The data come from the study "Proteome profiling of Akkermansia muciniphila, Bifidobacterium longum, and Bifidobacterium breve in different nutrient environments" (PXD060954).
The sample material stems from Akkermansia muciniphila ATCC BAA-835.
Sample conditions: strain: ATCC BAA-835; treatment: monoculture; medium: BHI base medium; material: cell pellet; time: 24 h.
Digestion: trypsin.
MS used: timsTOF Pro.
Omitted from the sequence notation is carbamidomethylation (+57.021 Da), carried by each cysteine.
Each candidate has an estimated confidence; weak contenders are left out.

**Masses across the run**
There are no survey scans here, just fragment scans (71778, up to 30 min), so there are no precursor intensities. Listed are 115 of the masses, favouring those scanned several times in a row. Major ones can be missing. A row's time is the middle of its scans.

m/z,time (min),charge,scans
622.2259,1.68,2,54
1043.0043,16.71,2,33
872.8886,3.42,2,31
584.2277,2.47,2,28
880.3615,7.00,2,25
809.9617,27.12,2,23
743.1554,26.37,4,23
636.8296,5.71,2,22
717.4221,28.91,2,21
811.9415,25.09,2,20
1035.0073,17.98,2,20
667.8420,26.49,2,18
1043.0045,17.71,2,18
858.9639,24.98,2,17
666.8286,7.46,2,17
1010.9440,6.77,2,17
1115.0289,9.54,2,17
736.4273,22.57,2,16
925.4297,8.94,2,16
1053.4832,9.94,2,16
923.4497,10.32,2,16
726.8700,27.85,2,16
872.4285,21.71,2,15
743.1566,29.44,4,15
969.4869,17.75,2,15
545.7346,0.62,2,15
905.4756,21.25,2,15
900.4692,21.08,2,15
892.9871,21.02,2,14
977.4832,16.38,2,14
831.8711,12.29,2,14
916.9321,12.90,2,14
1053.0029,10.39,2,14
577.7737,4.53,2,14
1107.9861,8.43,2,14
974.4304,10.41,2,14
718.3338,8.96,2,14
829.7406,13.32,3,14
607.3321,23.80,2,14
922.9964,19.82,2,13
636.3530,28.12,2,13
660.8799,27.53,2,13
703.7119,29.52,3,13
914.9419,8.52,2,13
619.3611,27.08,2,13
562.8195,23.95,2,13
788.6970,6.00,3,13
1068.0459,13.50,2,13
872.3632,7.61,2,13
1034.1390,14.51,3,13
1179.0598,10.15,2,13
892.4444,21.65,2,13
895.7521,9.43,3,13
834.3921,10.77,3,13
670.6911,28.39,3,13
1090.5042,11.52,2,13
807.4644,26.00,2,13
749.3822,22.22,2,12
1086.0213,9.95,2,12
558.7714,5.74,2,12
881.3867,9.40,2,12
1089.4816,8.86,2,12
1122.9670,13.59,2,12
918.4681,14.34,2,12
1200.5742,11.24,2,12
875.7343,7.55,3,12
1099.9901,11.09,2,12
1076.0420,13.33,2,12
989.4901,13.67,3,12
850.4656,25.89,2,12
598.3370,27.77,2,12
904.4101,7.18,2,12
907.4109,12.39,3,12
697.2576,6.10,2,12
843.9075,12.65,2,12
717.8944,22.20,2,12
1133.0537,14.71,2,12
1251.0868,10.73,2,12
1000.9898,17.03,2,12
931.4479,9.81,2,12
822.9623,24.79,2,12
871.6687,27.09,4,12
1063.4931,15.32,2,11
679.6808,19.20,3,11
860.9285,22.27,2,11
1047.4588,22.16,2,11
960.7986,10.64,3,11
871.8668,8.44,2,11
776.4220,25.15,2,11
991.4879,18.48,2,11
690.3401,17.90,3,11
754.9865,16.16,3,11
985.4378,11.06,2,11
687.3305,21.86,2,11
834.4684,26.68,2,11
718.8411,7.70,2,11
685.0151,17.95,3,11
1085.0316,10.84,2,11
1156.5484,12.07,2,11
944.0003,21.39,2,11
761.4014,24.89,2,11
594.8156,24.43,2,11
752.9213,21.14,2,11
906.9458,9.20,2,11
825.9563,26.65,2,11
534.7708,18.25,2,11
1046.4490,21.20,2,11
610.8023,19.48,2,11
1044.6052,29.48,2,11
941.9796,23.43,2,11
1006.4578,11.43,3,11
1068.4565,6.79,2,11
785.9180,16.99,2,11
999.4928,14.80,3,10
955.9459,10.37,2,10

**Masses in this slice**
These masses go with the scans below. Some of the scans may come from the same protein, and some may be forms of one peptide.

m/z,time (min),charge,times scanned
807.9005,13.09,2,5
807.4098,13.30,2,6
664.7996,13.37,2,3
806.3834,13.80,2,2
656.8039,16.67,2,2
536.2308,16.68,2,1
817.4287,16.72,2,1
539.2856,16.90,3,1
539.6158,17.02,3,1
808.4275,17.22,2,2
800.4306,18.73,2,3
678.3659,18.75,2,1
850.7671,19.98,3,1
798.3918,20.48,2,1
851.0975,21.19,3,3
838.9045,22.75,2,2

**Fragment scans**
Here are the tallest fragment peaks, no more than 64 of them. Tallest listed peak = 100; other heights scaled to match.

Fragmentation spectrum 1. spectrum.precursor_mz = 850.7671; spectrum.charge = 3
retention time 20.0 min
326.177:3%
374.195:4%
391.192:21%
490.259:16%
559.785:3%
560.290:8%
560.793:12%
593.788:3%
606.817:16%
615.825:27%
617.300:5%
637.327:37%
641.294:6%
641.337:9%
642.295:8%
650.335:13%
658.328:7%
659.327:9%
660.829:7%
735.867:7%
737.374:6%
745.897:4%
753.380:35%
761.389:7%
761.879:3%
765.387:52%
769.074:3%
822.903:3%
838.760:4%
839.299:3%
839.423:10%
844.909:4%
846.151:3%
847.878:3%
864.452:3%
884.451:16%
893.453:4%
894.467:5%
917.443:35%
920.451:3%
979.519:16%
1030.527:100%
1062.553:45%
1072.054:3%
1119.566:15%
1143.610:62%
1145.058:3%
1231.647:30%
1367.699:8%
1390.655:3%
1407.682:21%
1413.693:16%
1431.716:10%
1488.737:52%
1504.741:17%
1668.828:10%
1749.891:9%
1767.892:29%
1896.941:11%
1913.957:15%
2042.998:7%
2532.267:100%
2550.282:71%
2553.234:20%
Ions assigned:
y3 391.192
y4 490.259
y5 637.327
y6 765.387
y7 864.452
y9 1062.553
y10 1119.566
y10++ 560.290
y12++ 660.829
y13 1407.682
b6 641.294
b8 917.443
b9 1030.527
b10 1143.610
b11++ 615.825
b13 1431.716
b14 1488.737
b17++ 893.453
b18 1913.957
y6-H2O++ 374.195
y13-NH3 1390.655
b11-H2O++ 606.817
b12-H2O++ 650.335
b13-H2O 1413.693
b14-H2O++ 735.867
b16-H2O 1668.828
b17-H2O 1767.892
b17-H2O++ 884.451
b18-NH3 1896.941
parent 2550.282
Peptide: NGRPTDIYILSSNGPTVQFVESR (99%)

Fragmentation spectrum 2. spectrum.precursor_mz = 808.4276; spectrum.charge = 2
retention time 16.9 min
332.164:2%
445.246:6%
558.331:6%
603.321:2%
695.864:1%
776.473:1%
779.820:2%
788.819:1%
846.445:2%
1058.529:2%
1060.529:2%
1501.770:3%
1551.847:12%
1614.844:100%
Ions assigned:
y5 603.321
y7 846.445
y9 1058.529
b3 332.164
b4 445.246
b5 558.331
Peptide: IM(ox)ALIPDKDWNGVK (90%)

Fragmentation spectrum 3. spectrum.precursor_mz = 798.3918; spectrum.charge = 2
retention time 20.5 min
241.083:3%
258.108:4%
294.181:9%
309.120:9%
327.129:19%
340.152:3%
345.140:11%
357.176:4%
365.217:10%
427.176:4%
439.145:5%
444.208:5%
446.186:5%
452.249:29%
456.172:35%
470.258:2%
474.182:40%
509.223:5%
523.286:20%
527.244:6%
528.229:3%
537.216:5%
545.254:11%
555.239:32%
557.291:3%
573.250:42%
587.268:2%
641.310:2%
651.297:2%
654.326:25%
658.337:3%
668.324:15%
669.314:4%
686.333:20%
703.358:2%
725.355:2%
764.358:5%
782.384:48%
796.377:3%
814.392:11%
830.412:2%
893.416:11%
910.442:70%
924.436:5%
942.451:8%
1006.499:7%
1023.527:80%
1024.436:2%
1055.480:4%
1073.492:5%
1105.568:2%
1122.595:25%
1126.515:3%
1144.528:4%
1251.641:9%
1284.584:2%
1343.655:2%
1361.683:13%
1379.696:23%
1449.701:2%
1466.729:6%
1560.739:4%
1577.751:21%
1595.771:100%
Ions assigned:
y2 294.181
y3 365.217
y4 452.249
y5 523.286
y6 654.326
y7 782.384
y8 910.442
y9 1023.527
y10 1122.595
y11 1251.641
y12 1379.696
y13 1466.729
b3 345.140
b4 474.182
b5 573.250
b6 686.333
b7 814.392
b8 942.451
b9 1073.492
b10 1144.528
y8-NH3 893.416
y9-NH3 1006.499
y10-NH3 1105.568
y12-H2O 1361.683
y13-NH3 1449.701
y13-NH3++ 725.355
b3-H2O 327.129
b4-H2O 456.172
b5-H2O 555.239
b6-H2O 668.324
b7-H2O 796.377
b8-H2O 924.436
b9-H2O 1055.480
b10-H2O 1126.515
b12-H2O 1284.584
a4 446.186
a5 545.254
a6 658.337
parent 1595.771
int(QE) 258.108
int(QEV) 357.176
int(SQEV) 444.208
int(QEVL) 470.258
Peptide: ESQEVLQQMASAFK (99%)

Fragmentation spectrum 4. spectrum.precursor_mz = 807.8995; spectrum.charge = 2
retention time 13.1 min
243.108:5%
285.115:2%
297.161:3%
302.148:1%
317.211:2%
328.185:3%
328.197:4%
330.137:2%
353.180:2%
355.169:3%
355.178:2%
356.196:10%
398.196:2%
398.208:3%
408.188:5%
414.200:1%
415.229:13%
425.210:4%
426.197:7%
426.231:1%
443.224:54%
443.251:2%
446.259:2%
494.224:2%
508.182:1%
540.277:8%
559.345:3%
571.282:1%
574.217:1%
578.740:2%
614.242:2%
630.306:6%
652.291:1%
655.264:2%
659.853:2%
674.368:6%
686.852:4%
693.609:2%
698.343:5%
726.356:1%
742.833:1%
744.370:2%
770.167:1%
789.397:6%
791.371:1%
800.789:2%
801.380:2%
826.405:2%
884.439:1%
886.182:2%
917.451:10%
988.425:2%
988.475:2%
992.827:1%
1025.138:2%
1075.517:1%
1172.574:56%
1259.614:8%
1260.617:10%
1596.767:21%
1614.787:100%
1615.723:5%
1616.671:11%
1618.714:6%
Ions assigned:
y4 446.259
y5 559.345
y6 674.368
y7 789.397
y8 917.451
y9 988.475
y10 1075.517
y11 1172.574
y12 1259.614
y12++ 630.306
y13++ 686.852
b3 243.108
b4 356.196
b5 443.224
b6 540.277
b8 698.343
b9 826.405
b5-H2O 425.210
b5-NH3 426.197
a4 328.197
a5 415.229
parent 1614.787
int(PSAQN(deam)D) 614.242
y12 M+1 1260.617
Peptide: GANLSPSAQN(deam)DLEVAK (99%)

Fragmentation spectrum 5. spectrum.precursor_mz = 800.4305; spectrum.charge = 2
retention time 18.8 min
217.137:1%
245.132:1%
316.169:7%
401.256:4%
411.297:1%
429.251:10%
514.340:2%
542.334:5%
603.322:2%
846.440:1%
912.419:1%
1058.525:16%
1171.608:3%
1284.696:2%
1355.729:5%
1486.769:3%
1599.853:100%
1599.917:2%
Compared with scan 2, this peptide measures about 15.99 Da lighter. Shared peaks include scan 2's y5, y7 and y9. Moved by the same mass: that scan's b3 to 316.169, b4 to 429.251, b5 to 542.334.
Ions assigned:
y5 603.322
y7 846.440
y9 1058.525
y10 1171.608
y11 1284.696
y12 1355.729
y13 1486.769
b2 245.132
b3 316.169
b4 429.251
b5 542.334
a2 217.137
a4 401.256
a5 514.340
parent 1599.853
Peptide: IMALIPDKDWNGVK (99%)

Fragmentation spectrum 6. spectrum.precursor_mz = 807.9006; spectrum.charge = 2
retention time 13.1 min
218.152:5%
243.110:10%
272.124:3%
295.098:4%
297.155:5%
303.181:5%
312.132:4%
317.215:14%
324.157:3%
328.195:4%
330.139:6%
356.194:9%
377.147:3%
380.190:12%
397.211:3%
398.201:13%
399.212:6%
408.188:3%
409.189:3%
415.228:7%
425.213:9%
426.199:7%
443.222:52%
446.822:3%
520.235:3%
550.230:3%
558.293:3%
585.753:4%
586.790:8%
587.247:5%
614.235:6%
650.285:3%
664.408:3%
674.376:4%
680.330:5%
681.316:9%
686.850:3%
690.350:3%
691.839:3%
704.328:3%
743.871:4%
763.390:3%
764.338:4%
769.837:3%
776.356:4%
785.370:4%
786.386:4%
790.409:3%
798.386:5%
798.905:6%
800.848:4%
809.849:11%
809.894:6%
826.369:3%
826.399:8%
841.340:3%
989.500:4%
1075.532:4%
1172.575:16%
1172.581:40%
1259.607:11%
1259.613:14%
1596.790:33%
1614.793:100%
The same precursor as scan 4 and at about the same time. Shared peaks include that scan's b4, b5, b9, y6, y10, y11, y12 and y13++.
Ions assigned:
y2 218.152
y3 317.215
y6 674.376
y10 1075.532
y11 1172.581
y11++ 586.790
y12 1259.613
y13++ 686.850
y14++ 743.871
b3 243.110
b4 356.194
b5 443.222
b9 826.399
b5-H2O 425.213
b5-NH3 426.199
b8-H2O 680.330
b8-NH3 681.316
a4 328.195
a5 415.228
parent-H2O++ 798.905
parent 1614.793
int(SPS) 272.124
Peptide: GANLSPSAQN(deam)DLEVAK (98%)

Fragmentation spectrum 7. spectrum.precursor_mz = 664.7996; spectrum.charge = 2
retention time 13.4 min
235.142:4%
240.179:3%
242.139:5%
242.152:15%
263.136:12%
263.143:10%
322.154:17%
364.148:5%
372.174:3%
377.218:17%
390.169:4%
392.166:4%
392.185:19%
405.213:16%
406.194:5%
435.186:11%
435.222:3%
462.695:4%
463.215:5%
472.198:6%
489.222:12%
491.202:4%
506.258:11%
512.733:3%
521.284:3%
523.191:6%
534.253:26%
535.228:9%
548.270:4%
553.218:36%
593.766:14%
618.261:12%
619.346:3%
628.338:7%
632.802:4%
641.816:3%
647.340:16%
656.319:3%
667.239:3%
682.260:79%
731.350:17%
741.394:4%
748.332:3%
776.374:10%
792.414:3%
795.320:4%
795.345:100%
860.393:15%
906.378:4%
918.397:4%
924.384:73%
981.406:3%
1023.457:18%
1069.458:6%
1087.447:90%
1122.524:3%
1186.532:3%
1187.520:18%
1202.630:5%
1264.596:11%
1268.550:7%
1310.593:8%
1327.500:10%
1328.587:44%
Ions assigned:
y2 322.154
y4 553.218
y5 682.260
y6 795.345
y7 924.384
y7++ 462.695
y8 1087.447
y9 1186.532
y9++ 593.766
b3 242.152
b4 405.213
b5 534.253
b6 647.340
b7 776.374
y4-CH4SO 489.222
y5-CH4SO 618.261
y6-CH4SO 731.350
y7-CH4SO 860.393
y7-H2O 906.378
y8-CH4SO 1023.457
y8-H2O 1069.458
y8-H2O++ 535.228
y9-CH4SO 1122.524
b8-H2O 918.397
a4 377.218
a5 506.258
a6 619.346
parent-CH4SO++ 632.802
parent 1328.587
int(VY-CO) 235.142
int(VY) 263.136
int(ELE) 372.174
int(YEL) 406.194
int(AVYE) 463.215
Peptide: AAVYELECAM(ox)R (99%)

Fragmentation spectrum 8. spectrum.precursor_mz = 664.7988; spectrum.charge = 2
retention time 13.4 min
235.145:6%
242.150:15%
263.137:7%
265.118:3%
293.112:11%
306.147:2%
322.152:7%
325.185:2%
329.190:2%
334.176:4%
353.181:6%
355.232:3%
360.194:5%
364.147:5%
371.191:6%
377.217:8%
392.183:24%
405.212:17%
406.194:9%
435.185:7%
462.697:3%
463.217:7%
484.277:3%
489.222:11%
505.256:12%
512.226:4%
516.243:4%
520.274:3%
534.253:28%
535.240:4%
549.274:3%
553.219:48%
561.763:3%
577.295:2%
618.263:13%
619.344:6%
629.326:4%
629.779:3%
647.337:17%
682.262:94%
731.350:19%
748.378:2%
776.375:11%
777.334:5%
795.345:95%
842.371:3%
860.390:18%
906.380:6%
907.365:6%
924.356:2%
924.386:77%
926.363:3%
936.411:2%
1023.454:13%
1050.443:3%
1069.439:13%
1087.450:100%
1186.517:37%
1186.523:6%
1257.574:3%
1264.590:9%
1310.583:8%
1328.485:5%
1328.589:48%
The same precursor as scan 7 and at about the same time. Shared peaks include scan 7's y2, y4, y5, y6, y7, y7++, y8 and y9.
Ions assigned:
y2 322.152
y4 553.219
y5 682.262
y6 795.345
y7 924.386
y7++ 462.697
y8 1087.450
y9 1186.523
b3 242.150
b4 405.212
b5 534.253
b6 647.337
b7 776.375
b8 936.411
y3-CH4SO 329.190
y4-CH4SO 489.222
y5-CH4SO 618.263
y6-CH4SO 731.350
y6-H2O 777.334
y7-CH4SO 860.390
y7-H2O 906.380
y7-NH3 907.365
y8-CH4SO 1023.454
y8-H2O 1069.439
b5-H2O 516.243
b6-H2O 629.326
a4 377.217
a6 619.344
parent 1328.589
int(VY-CO) 235.145
int(VY) 263.137
int(YE-CO) 265.118
int(YE) 293.112
int(AVY) 334.176
int(VYE) 392.183
int(YEL) 406.194
int(AVYE) 463.217
int(YELE) 535.240
Peptide: AAVYELECAM(ox)R (99%)

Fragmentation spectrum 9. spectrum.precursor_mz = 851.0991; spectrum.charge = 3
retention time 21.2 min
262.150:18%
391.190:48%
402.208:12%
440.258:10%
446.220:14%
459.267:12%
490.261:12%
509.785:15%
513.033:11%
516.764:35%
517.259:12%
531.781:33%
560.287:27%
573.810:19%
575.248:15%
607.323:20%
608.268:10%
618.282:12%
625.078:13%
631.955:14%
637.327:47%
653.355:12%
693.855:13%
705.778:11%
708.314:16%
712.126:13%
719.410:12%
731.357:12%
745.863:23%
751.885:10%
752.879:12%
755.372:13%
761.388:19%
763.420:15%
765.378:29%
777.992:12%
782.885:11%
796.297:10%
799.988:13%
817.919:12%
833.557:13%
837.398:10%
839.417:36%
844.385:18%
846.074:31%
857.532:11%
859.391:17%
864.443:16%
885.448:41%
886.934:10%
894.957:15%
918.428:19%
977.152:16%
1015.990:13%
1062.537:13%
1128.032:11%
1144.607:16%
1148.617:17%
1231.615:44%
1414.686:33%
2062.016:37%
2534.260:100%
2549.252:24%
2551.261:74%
Against scan 1, this peptide measures about 1.00 Da heavier. Recurring here: that scan's y3, y4, y5, y6, y7, y9 and y10++. Shifted by that mass: that scan's b8 to 918.428, b10 to 1144.607.
Ions assigned:
y2 262.150
y3 391.190
y4 490.261
y5 637.327
y6 765.378
y7 864.443
y9 1062.537
y9++ 531.781
y10++ 560.287
b7 755.372
b8 918.428
b10 1144.607
b11 1231.615
b19 2062.016
y14-H2O++ 751.885
b11-H2O++ 607.323
b13-H2O 1414.686
b17-NH3++ 885.448
parent 2551.261
Peptide: N(deam)GRPTDIYILSSNGPTVQFVESR (98%)

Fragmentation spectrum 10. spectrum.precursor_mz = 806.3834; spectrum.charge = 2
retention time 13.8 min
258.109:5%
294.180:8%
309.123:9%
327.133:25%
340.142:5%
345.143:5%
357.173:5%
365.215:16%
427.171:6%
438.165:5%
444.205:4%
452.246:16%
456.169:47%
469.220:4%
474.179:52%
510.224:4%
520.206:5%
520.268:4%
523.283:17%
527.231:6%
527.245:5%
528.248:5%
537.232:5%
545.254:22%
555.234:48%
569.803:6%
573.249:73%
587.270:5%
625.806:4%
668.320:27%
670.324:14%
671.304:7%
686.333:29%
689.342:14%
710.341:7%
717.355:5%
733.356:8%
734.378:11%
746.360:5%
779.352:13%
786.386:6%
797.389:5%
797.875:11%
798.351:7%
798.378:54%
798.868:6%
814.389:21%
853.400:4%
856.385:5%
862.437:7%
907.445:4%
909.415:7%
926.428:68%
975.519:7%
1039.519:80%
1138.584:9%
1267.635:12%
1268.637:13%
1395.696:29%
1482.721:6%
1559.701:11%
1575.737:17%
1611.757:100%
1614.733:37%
Compared with scan 3, the neutral mass is about 15.98 Da heavier. Shared peaks include that scan's b4, b5, b6, b7, y2, y3, y4 and y5. Shifted by that mass: scan 3's y6 to 670.324, y7 to 798.378, y8 to 926.428, y9 to 1039.519, y10 to 1138.584.
Ions assigned:
y2 294.180
y3 365.215
y4 452.246
y5 523.283
y6 670.324
y7 798.378
y8 926.428
y9 1039.519
y9++ 520.268
y10 1138.584
y10++ 569.803
y11 1267.635
y12 1395.696
y13 1482.721
b3 345.143
b4 474.179
b5 573.249
b6 686.333
b7 814.389
y7-CH4SO 734.378
y8-CH4SO 862.437
y8-NH3 909.415
y9-CH4SO 975.519
y11-NH3++ 625.806
y12-H2O++ 689.342
y13-NH3++ 733.356
b3-H2O 327.133
b4-H2O 456.169
b5-H2O 555.234
b6-H2O 668.320
a5 545.254
parent-H2O++ 797.389
parent-NH3++ 797.875
parent 1611.757
int(QE) 258.109
int(QEV) 357.173
int(SQEV) 444.205
y11 M+1 1268.637
Peptide: ESQEVLQQM(ox)ASAFK (99%)

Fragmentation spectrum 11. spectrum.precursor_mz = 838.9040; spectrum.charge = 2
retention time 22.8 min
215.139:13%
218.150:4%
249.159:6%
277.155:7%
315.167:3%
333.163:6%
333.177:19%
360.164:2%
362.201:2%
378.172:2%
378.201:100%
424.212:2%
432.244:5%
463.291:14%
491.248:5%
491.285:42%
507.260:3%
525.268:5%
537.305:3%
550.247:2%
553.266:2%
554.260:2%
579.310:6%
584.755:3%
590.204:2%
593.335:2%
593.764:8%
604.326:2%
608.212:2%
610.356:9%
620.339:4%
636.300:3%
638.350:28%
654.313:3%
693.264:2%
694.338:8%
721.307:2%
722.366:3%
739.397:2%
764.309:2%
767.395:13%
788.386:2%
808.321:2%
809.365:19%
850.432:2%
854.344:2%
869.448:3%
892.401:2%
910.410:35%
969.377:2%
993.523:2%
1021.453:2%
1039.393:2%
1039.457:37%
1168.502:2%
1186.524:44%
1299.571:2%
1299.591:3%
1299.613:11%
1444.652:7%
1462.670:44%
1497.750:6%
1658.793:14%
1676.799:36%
Ions assigned:
y2 218.150
y3 333.177
y4 432.244
y5 579.310
y6 694.338
y7 809.365
y8 910.410
y9 1039.457
y10 1186.524
y10++ 593.764
y11 1299.613
y12 1462.670
y13++ 788.386
b2 215.139
b3 378.201
b4 491.285
b5 638.350
b6 767.395
y3-H2O 315.167
y8-H2O 892.401
y9-H2O 1021.453
y10-H2O 1168.502
y10-H2O++ 584.755
y12-H2O 1444.652
b5-H2O 620.339
b7-H2O 850.432
a4 463.291
a5 610.356
a6 739.397
parent 1676.799
int(LY-CO) 249.159
int(LY) 277.155
int(IFET) 491.248
int(LYIF) 537.305
int(YIFE) 553.266
Peptide: TLYIFETDDFVDAK (99%)

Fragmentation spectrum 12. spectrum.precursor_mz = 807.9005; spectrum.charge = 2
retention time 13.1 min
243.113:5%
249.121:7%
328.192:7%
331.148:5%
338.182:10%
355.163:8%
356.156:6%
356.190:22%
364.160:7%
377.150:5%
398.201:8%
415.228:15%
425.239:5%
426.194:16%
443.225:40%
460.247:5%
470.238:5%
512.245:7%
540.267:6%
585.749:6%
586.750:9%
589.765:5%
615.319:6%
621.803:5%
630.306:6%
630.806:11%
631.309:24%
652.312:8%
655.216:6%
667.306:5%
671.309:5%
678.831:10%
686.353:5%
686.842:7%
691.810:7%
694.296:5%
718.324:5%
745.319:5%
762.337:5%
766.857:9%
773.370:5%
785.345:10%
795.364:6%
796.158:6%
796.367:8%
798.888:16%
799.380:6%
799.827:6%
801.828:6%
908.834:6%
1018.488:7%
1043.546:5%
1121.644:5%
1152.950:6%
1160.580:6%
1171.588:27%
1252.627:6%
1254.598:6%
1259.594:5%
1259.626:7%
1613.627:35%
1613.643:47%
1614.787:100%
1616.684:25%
Ions assigned: none
Peptide: unassigned

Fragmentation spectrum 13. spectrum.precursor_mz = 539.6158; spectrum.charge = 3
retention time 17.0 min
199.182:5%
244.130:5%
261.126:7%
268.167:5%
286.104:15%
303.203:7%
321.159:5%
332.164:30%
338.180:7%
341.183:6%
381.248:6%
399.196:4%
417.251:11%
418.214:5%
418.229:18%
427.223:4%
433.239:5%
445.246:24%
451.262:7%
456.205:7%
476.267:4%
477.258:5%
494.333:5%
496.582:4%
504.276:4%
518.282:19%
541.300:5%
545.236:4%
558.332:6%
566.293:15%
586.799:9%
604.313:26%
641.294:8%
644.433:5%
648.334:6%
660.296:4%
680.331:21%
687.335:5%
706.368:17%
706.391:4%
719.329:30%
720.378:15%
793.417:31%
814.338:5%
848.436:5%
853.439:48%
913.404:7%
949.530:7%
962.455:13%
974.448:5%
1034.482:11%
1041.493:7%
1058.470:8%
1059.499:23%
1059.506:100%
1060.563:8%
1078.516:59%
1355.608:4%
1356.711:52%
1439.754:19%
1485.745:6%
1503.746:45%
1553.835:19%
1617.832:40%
Compared with scan 2, this peptide measures about 0.98 Da heavier. The peaks in common include that scan's b3, b4 and b5. Moved by the same mass: that scan's y5 to 604.313, y9 to 1059.506.
Ions assigned:
y3 303.203
y4 418.229
y5 604.313
y6 719.329
y8 962.455
y9 1059.506
y10++ 586.799
y12 1356.711
y13 1503.746
b2 261.126
b3 332.164
b4 445.246
b5 558.332
y9-H2O 1041.493
y13-CH4SO 1439.754
y13-H2O 1485.745
b3-CH4SO 268.167
b4-CH4SO 381.248
b5-CH4SO 494.333
b9-CH4SO 949.530
a4 417.251
parent-CH4SO+++ 518.282
int(DK) 244.130
int(PDK) 341.183
int(PDKD) 456.205
int(DKDW) 545.236
Peptide: IM(ox)ALIPDKDWN(deam)GVK (98%)

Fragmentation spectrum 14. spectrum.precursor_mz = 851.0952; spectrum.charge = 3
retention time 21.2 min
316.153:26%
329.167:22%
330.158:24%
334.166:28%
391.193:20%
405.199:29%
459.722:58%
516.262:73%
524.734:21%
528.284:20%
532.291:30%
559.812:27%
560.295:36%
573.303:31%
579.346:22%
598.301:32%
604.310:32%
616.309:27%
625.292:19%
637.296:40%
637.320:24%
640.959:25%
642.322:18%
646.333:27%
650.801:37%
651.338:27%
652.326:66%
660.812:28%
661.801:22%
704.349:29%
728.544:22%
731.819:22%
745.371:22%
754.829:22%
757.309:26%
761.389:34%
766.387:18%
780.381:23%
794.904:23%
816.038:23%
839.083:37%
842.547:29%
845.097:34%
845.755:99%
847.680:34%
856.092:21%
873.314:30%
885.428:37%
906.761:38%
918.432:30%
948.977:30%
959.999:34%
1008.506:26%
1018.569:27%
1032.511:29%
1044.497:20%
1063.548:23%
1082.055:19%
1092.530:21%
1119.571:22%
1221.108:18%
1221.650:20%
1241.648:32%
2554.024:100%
Same precursor as scan 9 and at about the same time. The peaks in common include that scan's b8, y3, y5 and y10++.
Ions assigned:
y3 391.193
y5 637.320
y10 1119.571
y10++ 560.295
y13++ 704.349
y19++ 1063.548
b8 918.432
b8++ 459.722
b9++ 516.262
b11++ 616.309
b14++ 745.371
y12-NH3++ 652.326
b17-NH3++ 885.428
b18-H2O++ 948.977
parent-H2O+++ 845.097
int(VES) 316.153
int(PTVQF) 573.303
Peptide: N(deam)GRPTDIYILSSNGPTVQFVESR (55%)

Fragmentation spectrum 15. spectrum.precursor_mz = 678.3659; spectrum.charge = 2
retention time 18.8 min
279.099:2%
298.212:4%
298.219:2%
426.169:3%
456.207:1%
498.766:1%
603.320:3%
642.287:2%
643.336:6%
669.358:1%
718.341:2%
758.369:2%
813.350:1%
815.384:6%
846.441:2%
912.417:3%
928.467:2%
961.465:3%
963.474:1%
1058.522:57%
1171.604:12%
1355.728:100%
Compared with scan 5, the neutral mass is about 244.13 Da lighter. Shared peaks include scan 5's y5, y7, y9 and y10. Moved by the same mass: that scan's b5 to 298.212 (b3 here).
Ions assigned:
y5 603.320
y6 718.341
y7 846.441
y8 961.465
y9 1058.522
y10 1171.604
b3 298.212
parent-H2O++ 669.358
parent 1355.728
int(PDKD) 456.207
int(PDKDW) 642.287
Peptide: ALIPDKDWNGVK (99%)

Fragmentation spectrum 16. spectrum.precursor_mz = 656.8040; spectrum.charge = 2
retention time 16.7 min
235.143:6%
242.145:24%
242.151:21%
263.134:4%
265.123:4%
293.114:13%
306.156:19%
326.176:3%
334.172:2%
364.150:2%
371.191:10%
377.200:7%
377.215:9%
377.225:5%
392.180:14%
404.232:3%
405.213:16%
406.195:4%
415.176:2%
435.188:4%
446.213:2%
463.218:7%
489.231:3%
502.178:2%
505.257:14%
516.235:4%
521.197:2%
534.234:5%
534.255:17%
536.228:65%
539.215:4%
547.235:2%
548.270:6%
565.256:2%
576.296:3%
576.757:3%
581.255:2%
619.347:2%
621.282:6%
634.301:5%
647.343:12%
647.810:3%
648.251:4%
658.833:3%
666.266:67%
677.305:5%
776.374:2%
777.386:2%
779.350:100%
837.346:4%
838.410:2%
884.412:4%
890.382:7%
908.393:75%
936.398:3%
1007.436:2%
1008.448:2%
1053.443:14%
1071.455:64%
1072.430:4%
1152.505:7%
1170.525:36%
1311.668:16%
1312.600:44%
Against scan 8, the neutral mass is about 15.99 Da lighter. Shared peaks include scan 8's b3, b4, b5, b6, b7 and b8. Shifted by that mass: that scan's y2 to 306.156, y5 to 666.266, y6 to 779.350, y7 to 908.393, y8 to 1071.455.
Ions assigned:
y2 306.156
y3 377.200
y5 666.266
y6 779.350
y7 908.393
y8 1071.455
y8++ 536.228
y9 1170.525
y10++ 621.282
b3 242.151
b4 405.213
b5 534.255
b6 647.343
b7 776.374
b8 936.398
b9 1007.436
y5-H2O 648.251
y7-H2O 890.382
y8-H2O 1053.443
y9-H2O 1152.505
y9-H2O++ 576.757
b5-H2O 516.235
a4 377.215
a6 619.347
parent-H2O++ 647.810
parent 1312.600
int(YE) 293.114
int(VYE) 392.180
int(YEL) 406.195
int(AVYE) 463.218
b9 M+1 1008.448
Peptide: AAVYELECAMR (99%)

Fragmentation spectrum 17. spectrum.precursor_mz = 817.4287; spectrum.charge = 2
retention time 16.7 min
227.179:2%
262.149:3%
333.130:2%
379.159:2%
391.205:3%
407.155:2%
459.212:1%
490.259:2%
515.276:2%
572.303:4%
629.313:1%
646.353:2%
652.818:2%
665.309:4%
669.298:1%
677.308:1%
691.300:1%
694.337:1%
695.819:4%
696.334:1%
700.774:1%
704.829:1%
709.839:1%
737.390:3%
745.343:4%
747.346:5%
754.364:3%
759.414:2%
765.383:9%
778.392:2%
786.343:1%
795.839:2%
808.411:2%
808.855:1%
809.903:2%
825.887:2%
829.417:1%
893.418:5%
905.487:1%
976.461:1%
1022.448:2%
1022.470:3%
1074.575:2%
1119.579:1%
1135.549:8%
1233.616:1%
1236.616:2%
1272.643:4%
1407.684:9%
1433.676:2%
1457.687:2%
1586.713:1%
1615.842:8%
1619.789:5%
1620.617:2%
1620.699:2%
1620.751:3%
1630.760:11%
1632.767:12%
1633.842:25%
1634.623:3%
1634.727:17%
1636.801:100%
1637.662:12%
Compared with scan 1, this peptide measures about 916.44 Da lighter. Recurring here: that scan's y4, y6, y10 and y13. Shifted by that mass: scan 1's b10 to 227.179 (b2 here), b13 to 515.276 (b5 here), b14 to 572.303 (b6 here).
Ions assigned:
y2 262.149
y4 490.259
y6 765.383
y10 1119.579
y11 1233.616
y13 1407.684
b2 227.179
b5 515.276
b6 572.303
parent-H2O++ 808.411
parent 1633.842
Peptide: ILSSNGPTVQFVESR (85%)

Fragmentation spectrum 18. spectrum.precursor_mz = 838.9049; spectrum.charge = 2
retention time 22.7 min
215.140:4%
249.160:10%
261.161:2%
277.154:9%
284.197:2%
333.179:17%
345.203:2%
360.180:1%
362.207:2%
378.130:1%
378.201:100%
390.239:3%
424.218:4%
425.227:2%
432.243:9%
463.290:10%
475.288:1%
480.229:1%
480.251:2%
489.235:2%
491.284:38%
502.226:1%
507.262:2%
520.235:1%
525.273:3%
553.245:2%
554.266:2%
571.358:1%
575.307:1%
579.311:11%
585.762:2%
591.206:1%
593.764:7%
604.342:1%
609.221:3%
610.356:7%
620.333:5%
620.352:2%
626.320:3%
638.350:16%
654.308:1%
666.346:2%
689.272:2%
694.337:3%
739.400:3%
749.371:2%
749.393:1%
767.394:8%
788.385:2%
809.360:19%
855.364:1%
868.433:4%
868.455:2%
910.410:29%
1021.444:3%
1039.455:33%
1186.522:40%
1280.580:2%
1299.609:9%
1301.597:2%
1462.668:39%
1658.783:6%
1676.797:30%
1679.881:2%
The same precursor as scan 11 and at about the same time. Recurring here: that scan's y7, y8, y9, y10, y10++, y11, y12 and y13++.
Ions assigned:
y3 333.179
y4 432.243
y5 579.311
y6 694.337
y7 809.360
y8 910.410
y9 1039.455
y9++ 520.235
y10 1186.522
y10++ 593.764
y11 1299.609
y12 1462.668
y13++ 788.385
b2 215.140
b3 378.201
b4 491.284
b5 638.350
b6 767.394
y9-H2O 1021.444
a4 463.290
a5 610.356
a6 739.400
parent 1676.797
int(LY-CO) 249.160
int(IF) 261.161
int(LY) 277.154
int(DDF) 378.130
int(LYI) 390.239
int(YIF) 424.218
Peptide: TLYIFETDDFVDAK (99%)

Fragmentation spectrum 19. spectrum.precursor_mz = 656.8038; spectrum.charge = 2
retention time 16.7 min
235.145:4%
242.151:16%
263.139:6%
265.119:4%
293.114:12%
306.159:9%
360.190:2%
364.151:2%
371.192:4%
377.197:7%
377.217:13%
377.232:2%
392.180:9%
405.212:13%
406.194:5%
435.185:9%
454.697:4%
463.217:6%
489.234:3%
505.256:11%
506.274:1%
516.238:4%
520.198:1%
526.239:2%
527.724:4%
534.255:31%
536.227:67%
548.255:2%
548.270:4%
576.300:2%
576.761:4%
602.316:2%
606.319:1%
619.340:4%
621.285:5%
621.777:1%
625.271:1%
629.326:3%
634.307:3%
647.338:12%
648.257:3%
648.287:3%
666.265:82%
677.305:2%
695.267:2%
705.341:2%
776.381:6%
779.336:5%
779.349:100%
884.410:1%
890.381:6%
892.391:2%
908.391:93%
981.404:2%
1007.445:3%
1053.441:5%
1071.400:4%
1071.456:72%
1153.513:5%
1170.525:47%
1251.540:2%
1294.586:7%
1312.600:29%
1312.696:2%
The same precursor as scan 16 and at about the same time. Shared peaks include scan 16's y3, y5, y6, y7, y8, y8++, y9 and y10++.
Ions assigned:
y2 306.159
y3 377.197
y5 666.265
y6 779.349
y7 908.391
y7++ 454.697
y8 1071.456
y8++ 536.227
y9 1170.525
y10++ 621.285
b3 242.151
b4 405.212
b5 534.255
b6 647.338
b7 776.381
b9 1007.445
y4-NH3 520.198
y5-H2O 648.257
y7-H2O 890.381
y8-H2O 1053.441
y8-NH3++ 527.724
y9-H2O++ 576.761
b5-H2O 516.238
b6-H2O 629.326
a4 377.217
a6 619.340
parent-NH3++ 648.287
parent 1312.600
int(VY-CO) 235.145
int(VY) 263.139
int(YE-CO) 265.119
int(YE) 293.114
int(VYE) 392.180
int(YEL) 406.194
int(AVYE) 463.217
Peptide: AAVYELECAMR (99%)

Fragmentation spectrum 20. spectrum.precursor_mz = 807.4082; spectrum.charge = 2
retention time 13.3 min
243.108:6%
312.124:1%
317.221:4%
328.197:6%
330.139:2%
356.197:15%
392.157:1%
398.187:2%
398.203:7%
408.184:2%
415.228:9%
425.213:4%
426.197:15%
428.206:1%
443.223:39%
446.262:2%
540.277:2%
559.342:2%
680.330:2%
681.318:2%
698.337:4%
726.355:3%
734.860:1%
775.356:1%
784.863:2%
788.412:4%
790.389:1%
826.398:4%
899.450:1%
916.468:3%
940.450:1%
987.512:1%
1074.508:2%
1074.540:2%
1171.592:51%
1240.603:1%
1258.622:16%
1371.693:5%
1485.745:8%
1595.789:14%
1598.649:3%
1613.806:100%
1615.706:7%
Relative to scan 4, the neutral mass is about 0.98 Da lighter. The peaks in common include that scan's b3, b4, b5, b6, b8, b9, y4 and y5. Shifted by that mass: scan 4's y7 to 788.412, y8 to 916.468, y9 to 987.512, y10 to 1074.540, y11 to 1171.592.
Ions assigned:
y3 317.221
y4 446.262
y5 559.342
y7 788.412
y8 916.468
y9 987.512
y10 1074.540
y11 1171.592
y12 1258.622
y13 1371.693
y14 1485.745
b3 243.108
b4 356.197
b5 443.223
b6 540.277
b8 698.337
b9 826.398
b10 940.450
y8-NH3 899.450
y12-H2O 1240.603
y14-NH3++ 734.860
b5-H2O 425.213
b5-NH3 426.197
b8-H2O 680.330
b8-NH3 681.318
a4 328.197
a5 415.228
parent 1613.806
Peptide: GANLSPSAQNDLEVAK (99%)

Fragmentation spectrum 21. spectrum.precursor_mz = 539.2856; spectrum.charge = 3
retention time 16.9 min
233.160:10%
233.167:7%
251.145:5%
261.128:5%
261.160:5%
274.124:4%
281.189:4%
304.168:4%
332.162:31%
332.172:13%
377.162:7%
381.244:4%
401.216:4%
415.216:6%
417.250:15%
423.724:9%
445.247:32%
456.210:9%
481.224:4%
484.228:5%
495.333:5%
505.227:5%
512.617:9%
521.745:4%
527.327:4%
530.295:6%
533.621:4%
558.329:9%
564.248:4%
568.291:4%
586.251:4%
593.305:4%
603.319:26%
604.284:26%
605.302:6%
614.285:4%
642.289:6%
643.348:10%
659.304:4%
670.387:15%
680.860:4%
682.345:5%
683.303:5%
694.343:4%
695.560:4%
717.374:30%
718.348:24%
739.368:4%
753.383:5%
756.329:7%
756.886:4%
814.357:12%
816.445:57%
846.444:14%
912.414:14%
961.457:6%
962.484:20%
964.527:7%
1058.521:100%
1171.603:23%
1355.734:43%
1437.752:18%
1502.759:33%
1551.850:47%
The same neutral mass as scan 2, at another charge and at about the same time. The peaks in common include scan 2's b3, b4, b5, y5, y7 and y9.
Ions assigned:
y5 603.319
y6 718.348
y7 846.444
y7++ 423.724
y9 1058.521
y10 1171.603
y12 1355.734
y13 1502.759
b2 261.128
b3 332.162
b4 445.247
b5 558.329
y7-NH3++ 415.216
a3 304.168
a4 417.250
int(PDKD) 456.210
int(PDKDW) 642.289
int(PDKDWN) 756.329
Peptide: IM(ox)ALIPDKDWNGVK (99%)

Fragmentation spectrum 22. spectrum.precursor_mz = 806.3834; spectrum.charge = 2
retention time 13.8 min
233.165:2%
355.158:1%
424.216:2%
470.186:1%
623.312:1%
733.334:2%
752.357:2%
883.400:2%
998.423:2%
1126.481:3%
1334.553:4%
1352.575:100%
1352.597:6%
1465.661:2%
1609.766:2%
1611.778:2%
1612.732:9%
Ions assigned:
b13 1465.661
parent 1611.778
Peptide: ESQEVLQQM(ox)ASAFK (60%)
Probable second peptide in the scan: FIPEQDMEAQGYGK/2 at m/z 806.87, with y4 424.216, y6 623.312, y7 752.357, y8 883.400, y9 998.423, y10 1126.481, y12 1352.575

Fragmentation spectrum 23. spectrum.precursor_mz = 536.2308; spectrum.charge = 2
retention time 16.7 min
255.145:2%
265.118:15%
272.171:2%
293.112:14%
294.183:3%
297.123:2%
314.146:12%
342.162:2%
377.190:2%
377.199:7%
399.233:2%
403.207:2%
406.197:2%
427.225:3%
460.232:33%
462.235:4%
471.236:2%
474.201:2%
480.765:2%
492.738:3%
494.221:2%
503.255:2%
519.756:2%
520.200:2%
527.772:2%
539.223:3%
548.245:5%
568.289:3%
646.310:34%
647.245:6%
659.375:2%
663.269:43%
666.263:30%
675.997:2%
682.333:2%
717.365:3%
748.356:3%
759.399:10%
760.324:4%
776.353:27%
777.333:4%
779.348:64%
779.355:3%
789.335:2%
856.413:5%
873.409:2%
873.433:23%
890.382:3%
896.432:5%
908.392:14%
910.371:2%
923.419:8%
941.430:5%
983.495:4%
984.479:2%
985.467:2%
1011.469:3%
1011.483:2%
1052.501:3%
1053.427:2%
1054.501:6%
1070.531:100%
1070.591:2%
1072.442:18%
Relative to scan 19, this peptide measures about 241.15 Da lighter. Recurring here: that scan's y3, y5, y6 and y7. Shifted by that mass: that scan's b5 to 293.112 (b2 here), b6 to 406.197 (b3 here).
Ions assigned:
y3 377.199
y5 666.263
y6 779.355
y7 908.392
b2 293.112
b3 406.197
y4-NH3 520.200
y7-H2O 890.382
a2 265.118
Peptide: YELECAMR (95%)

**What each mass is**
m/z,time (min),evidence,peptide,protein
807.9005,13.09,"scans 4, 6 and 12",GANLSPSAQN(deam)DLEVAK,Tetratricopeptide repeat protein (B2UP11)
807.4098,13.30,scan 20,GANLSPSAQNDLEVAK,Tetratricopeptide repeat protein (B2UP11)
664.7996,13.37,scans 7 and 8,AAVYELECAM(ox)R,Tetratricopeptide repeat protein (B2UP11)
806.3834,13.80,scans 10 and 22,ESQEVLQQM(ox)ASAFK,Tetratricopeptide repeat protein (B2UP11)
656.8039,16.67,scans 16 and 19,AAVYELECAMR,Tetratricopeptide repeat protein (B2UP11)
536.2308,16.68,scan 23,YELECAMR,Tetratricopeptide repeat protein (B2UP11)
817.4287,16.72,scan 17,ILSSNGPTVQFVESR,Tetratricopeptide repeat protein (B2UP11)
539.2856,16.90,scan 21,IM(ox)ALIPDKDWNGVK,Tetratricopeptide repeat protein (B2UP11)
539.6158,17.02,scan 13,IM(ox)ALIPDKDWN(deam)GVK,Tetratricopeptide repeat protein (B2UP11)
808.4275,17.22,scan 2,IM(ox)ALIPDKDWNGVK,Tetratricopeptide repeat protein (B2UP11)
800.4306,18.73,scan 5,IMALIPDKDWNGVK,Tetratricopeptide repeat protein (B2UP11)
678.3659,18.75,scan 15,ALIPDKDWNGVK,Tetratricopeptide repeat protein (B2UP11)
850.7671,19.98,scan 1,NGRPTDIYILSSNGPTVQFVESR,Tetratricopeptide repeat protein (B2UP11)
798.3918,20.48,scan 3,ESQEVLQQMASAFK,Tetratricopeptide repeat protein (B2UP11)
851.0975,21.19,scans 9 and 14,N(deam)GRPTDIYILSSNGPTVQFVESR,Tetratricopeptide repeat protein (B2UP11)
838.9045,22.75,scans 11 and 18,TLYIFETDDFVDAK,Tetratricopeptide repeat protein (B2UP11)

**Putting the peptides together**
- Scans 1, 2, 3, 4, 5, 6, 7, 8, 9, 10, 11, 13, 15, 16, 17, 18, 19, 20, 21 and 23: 9 peptides of Tetratricopeptide repeat protein (Amuc_0543, B2UP11). These scans cover residues 34-84, 120-130 and 148-177 of its 340 residues. Scans 14 and 22 may belong here too.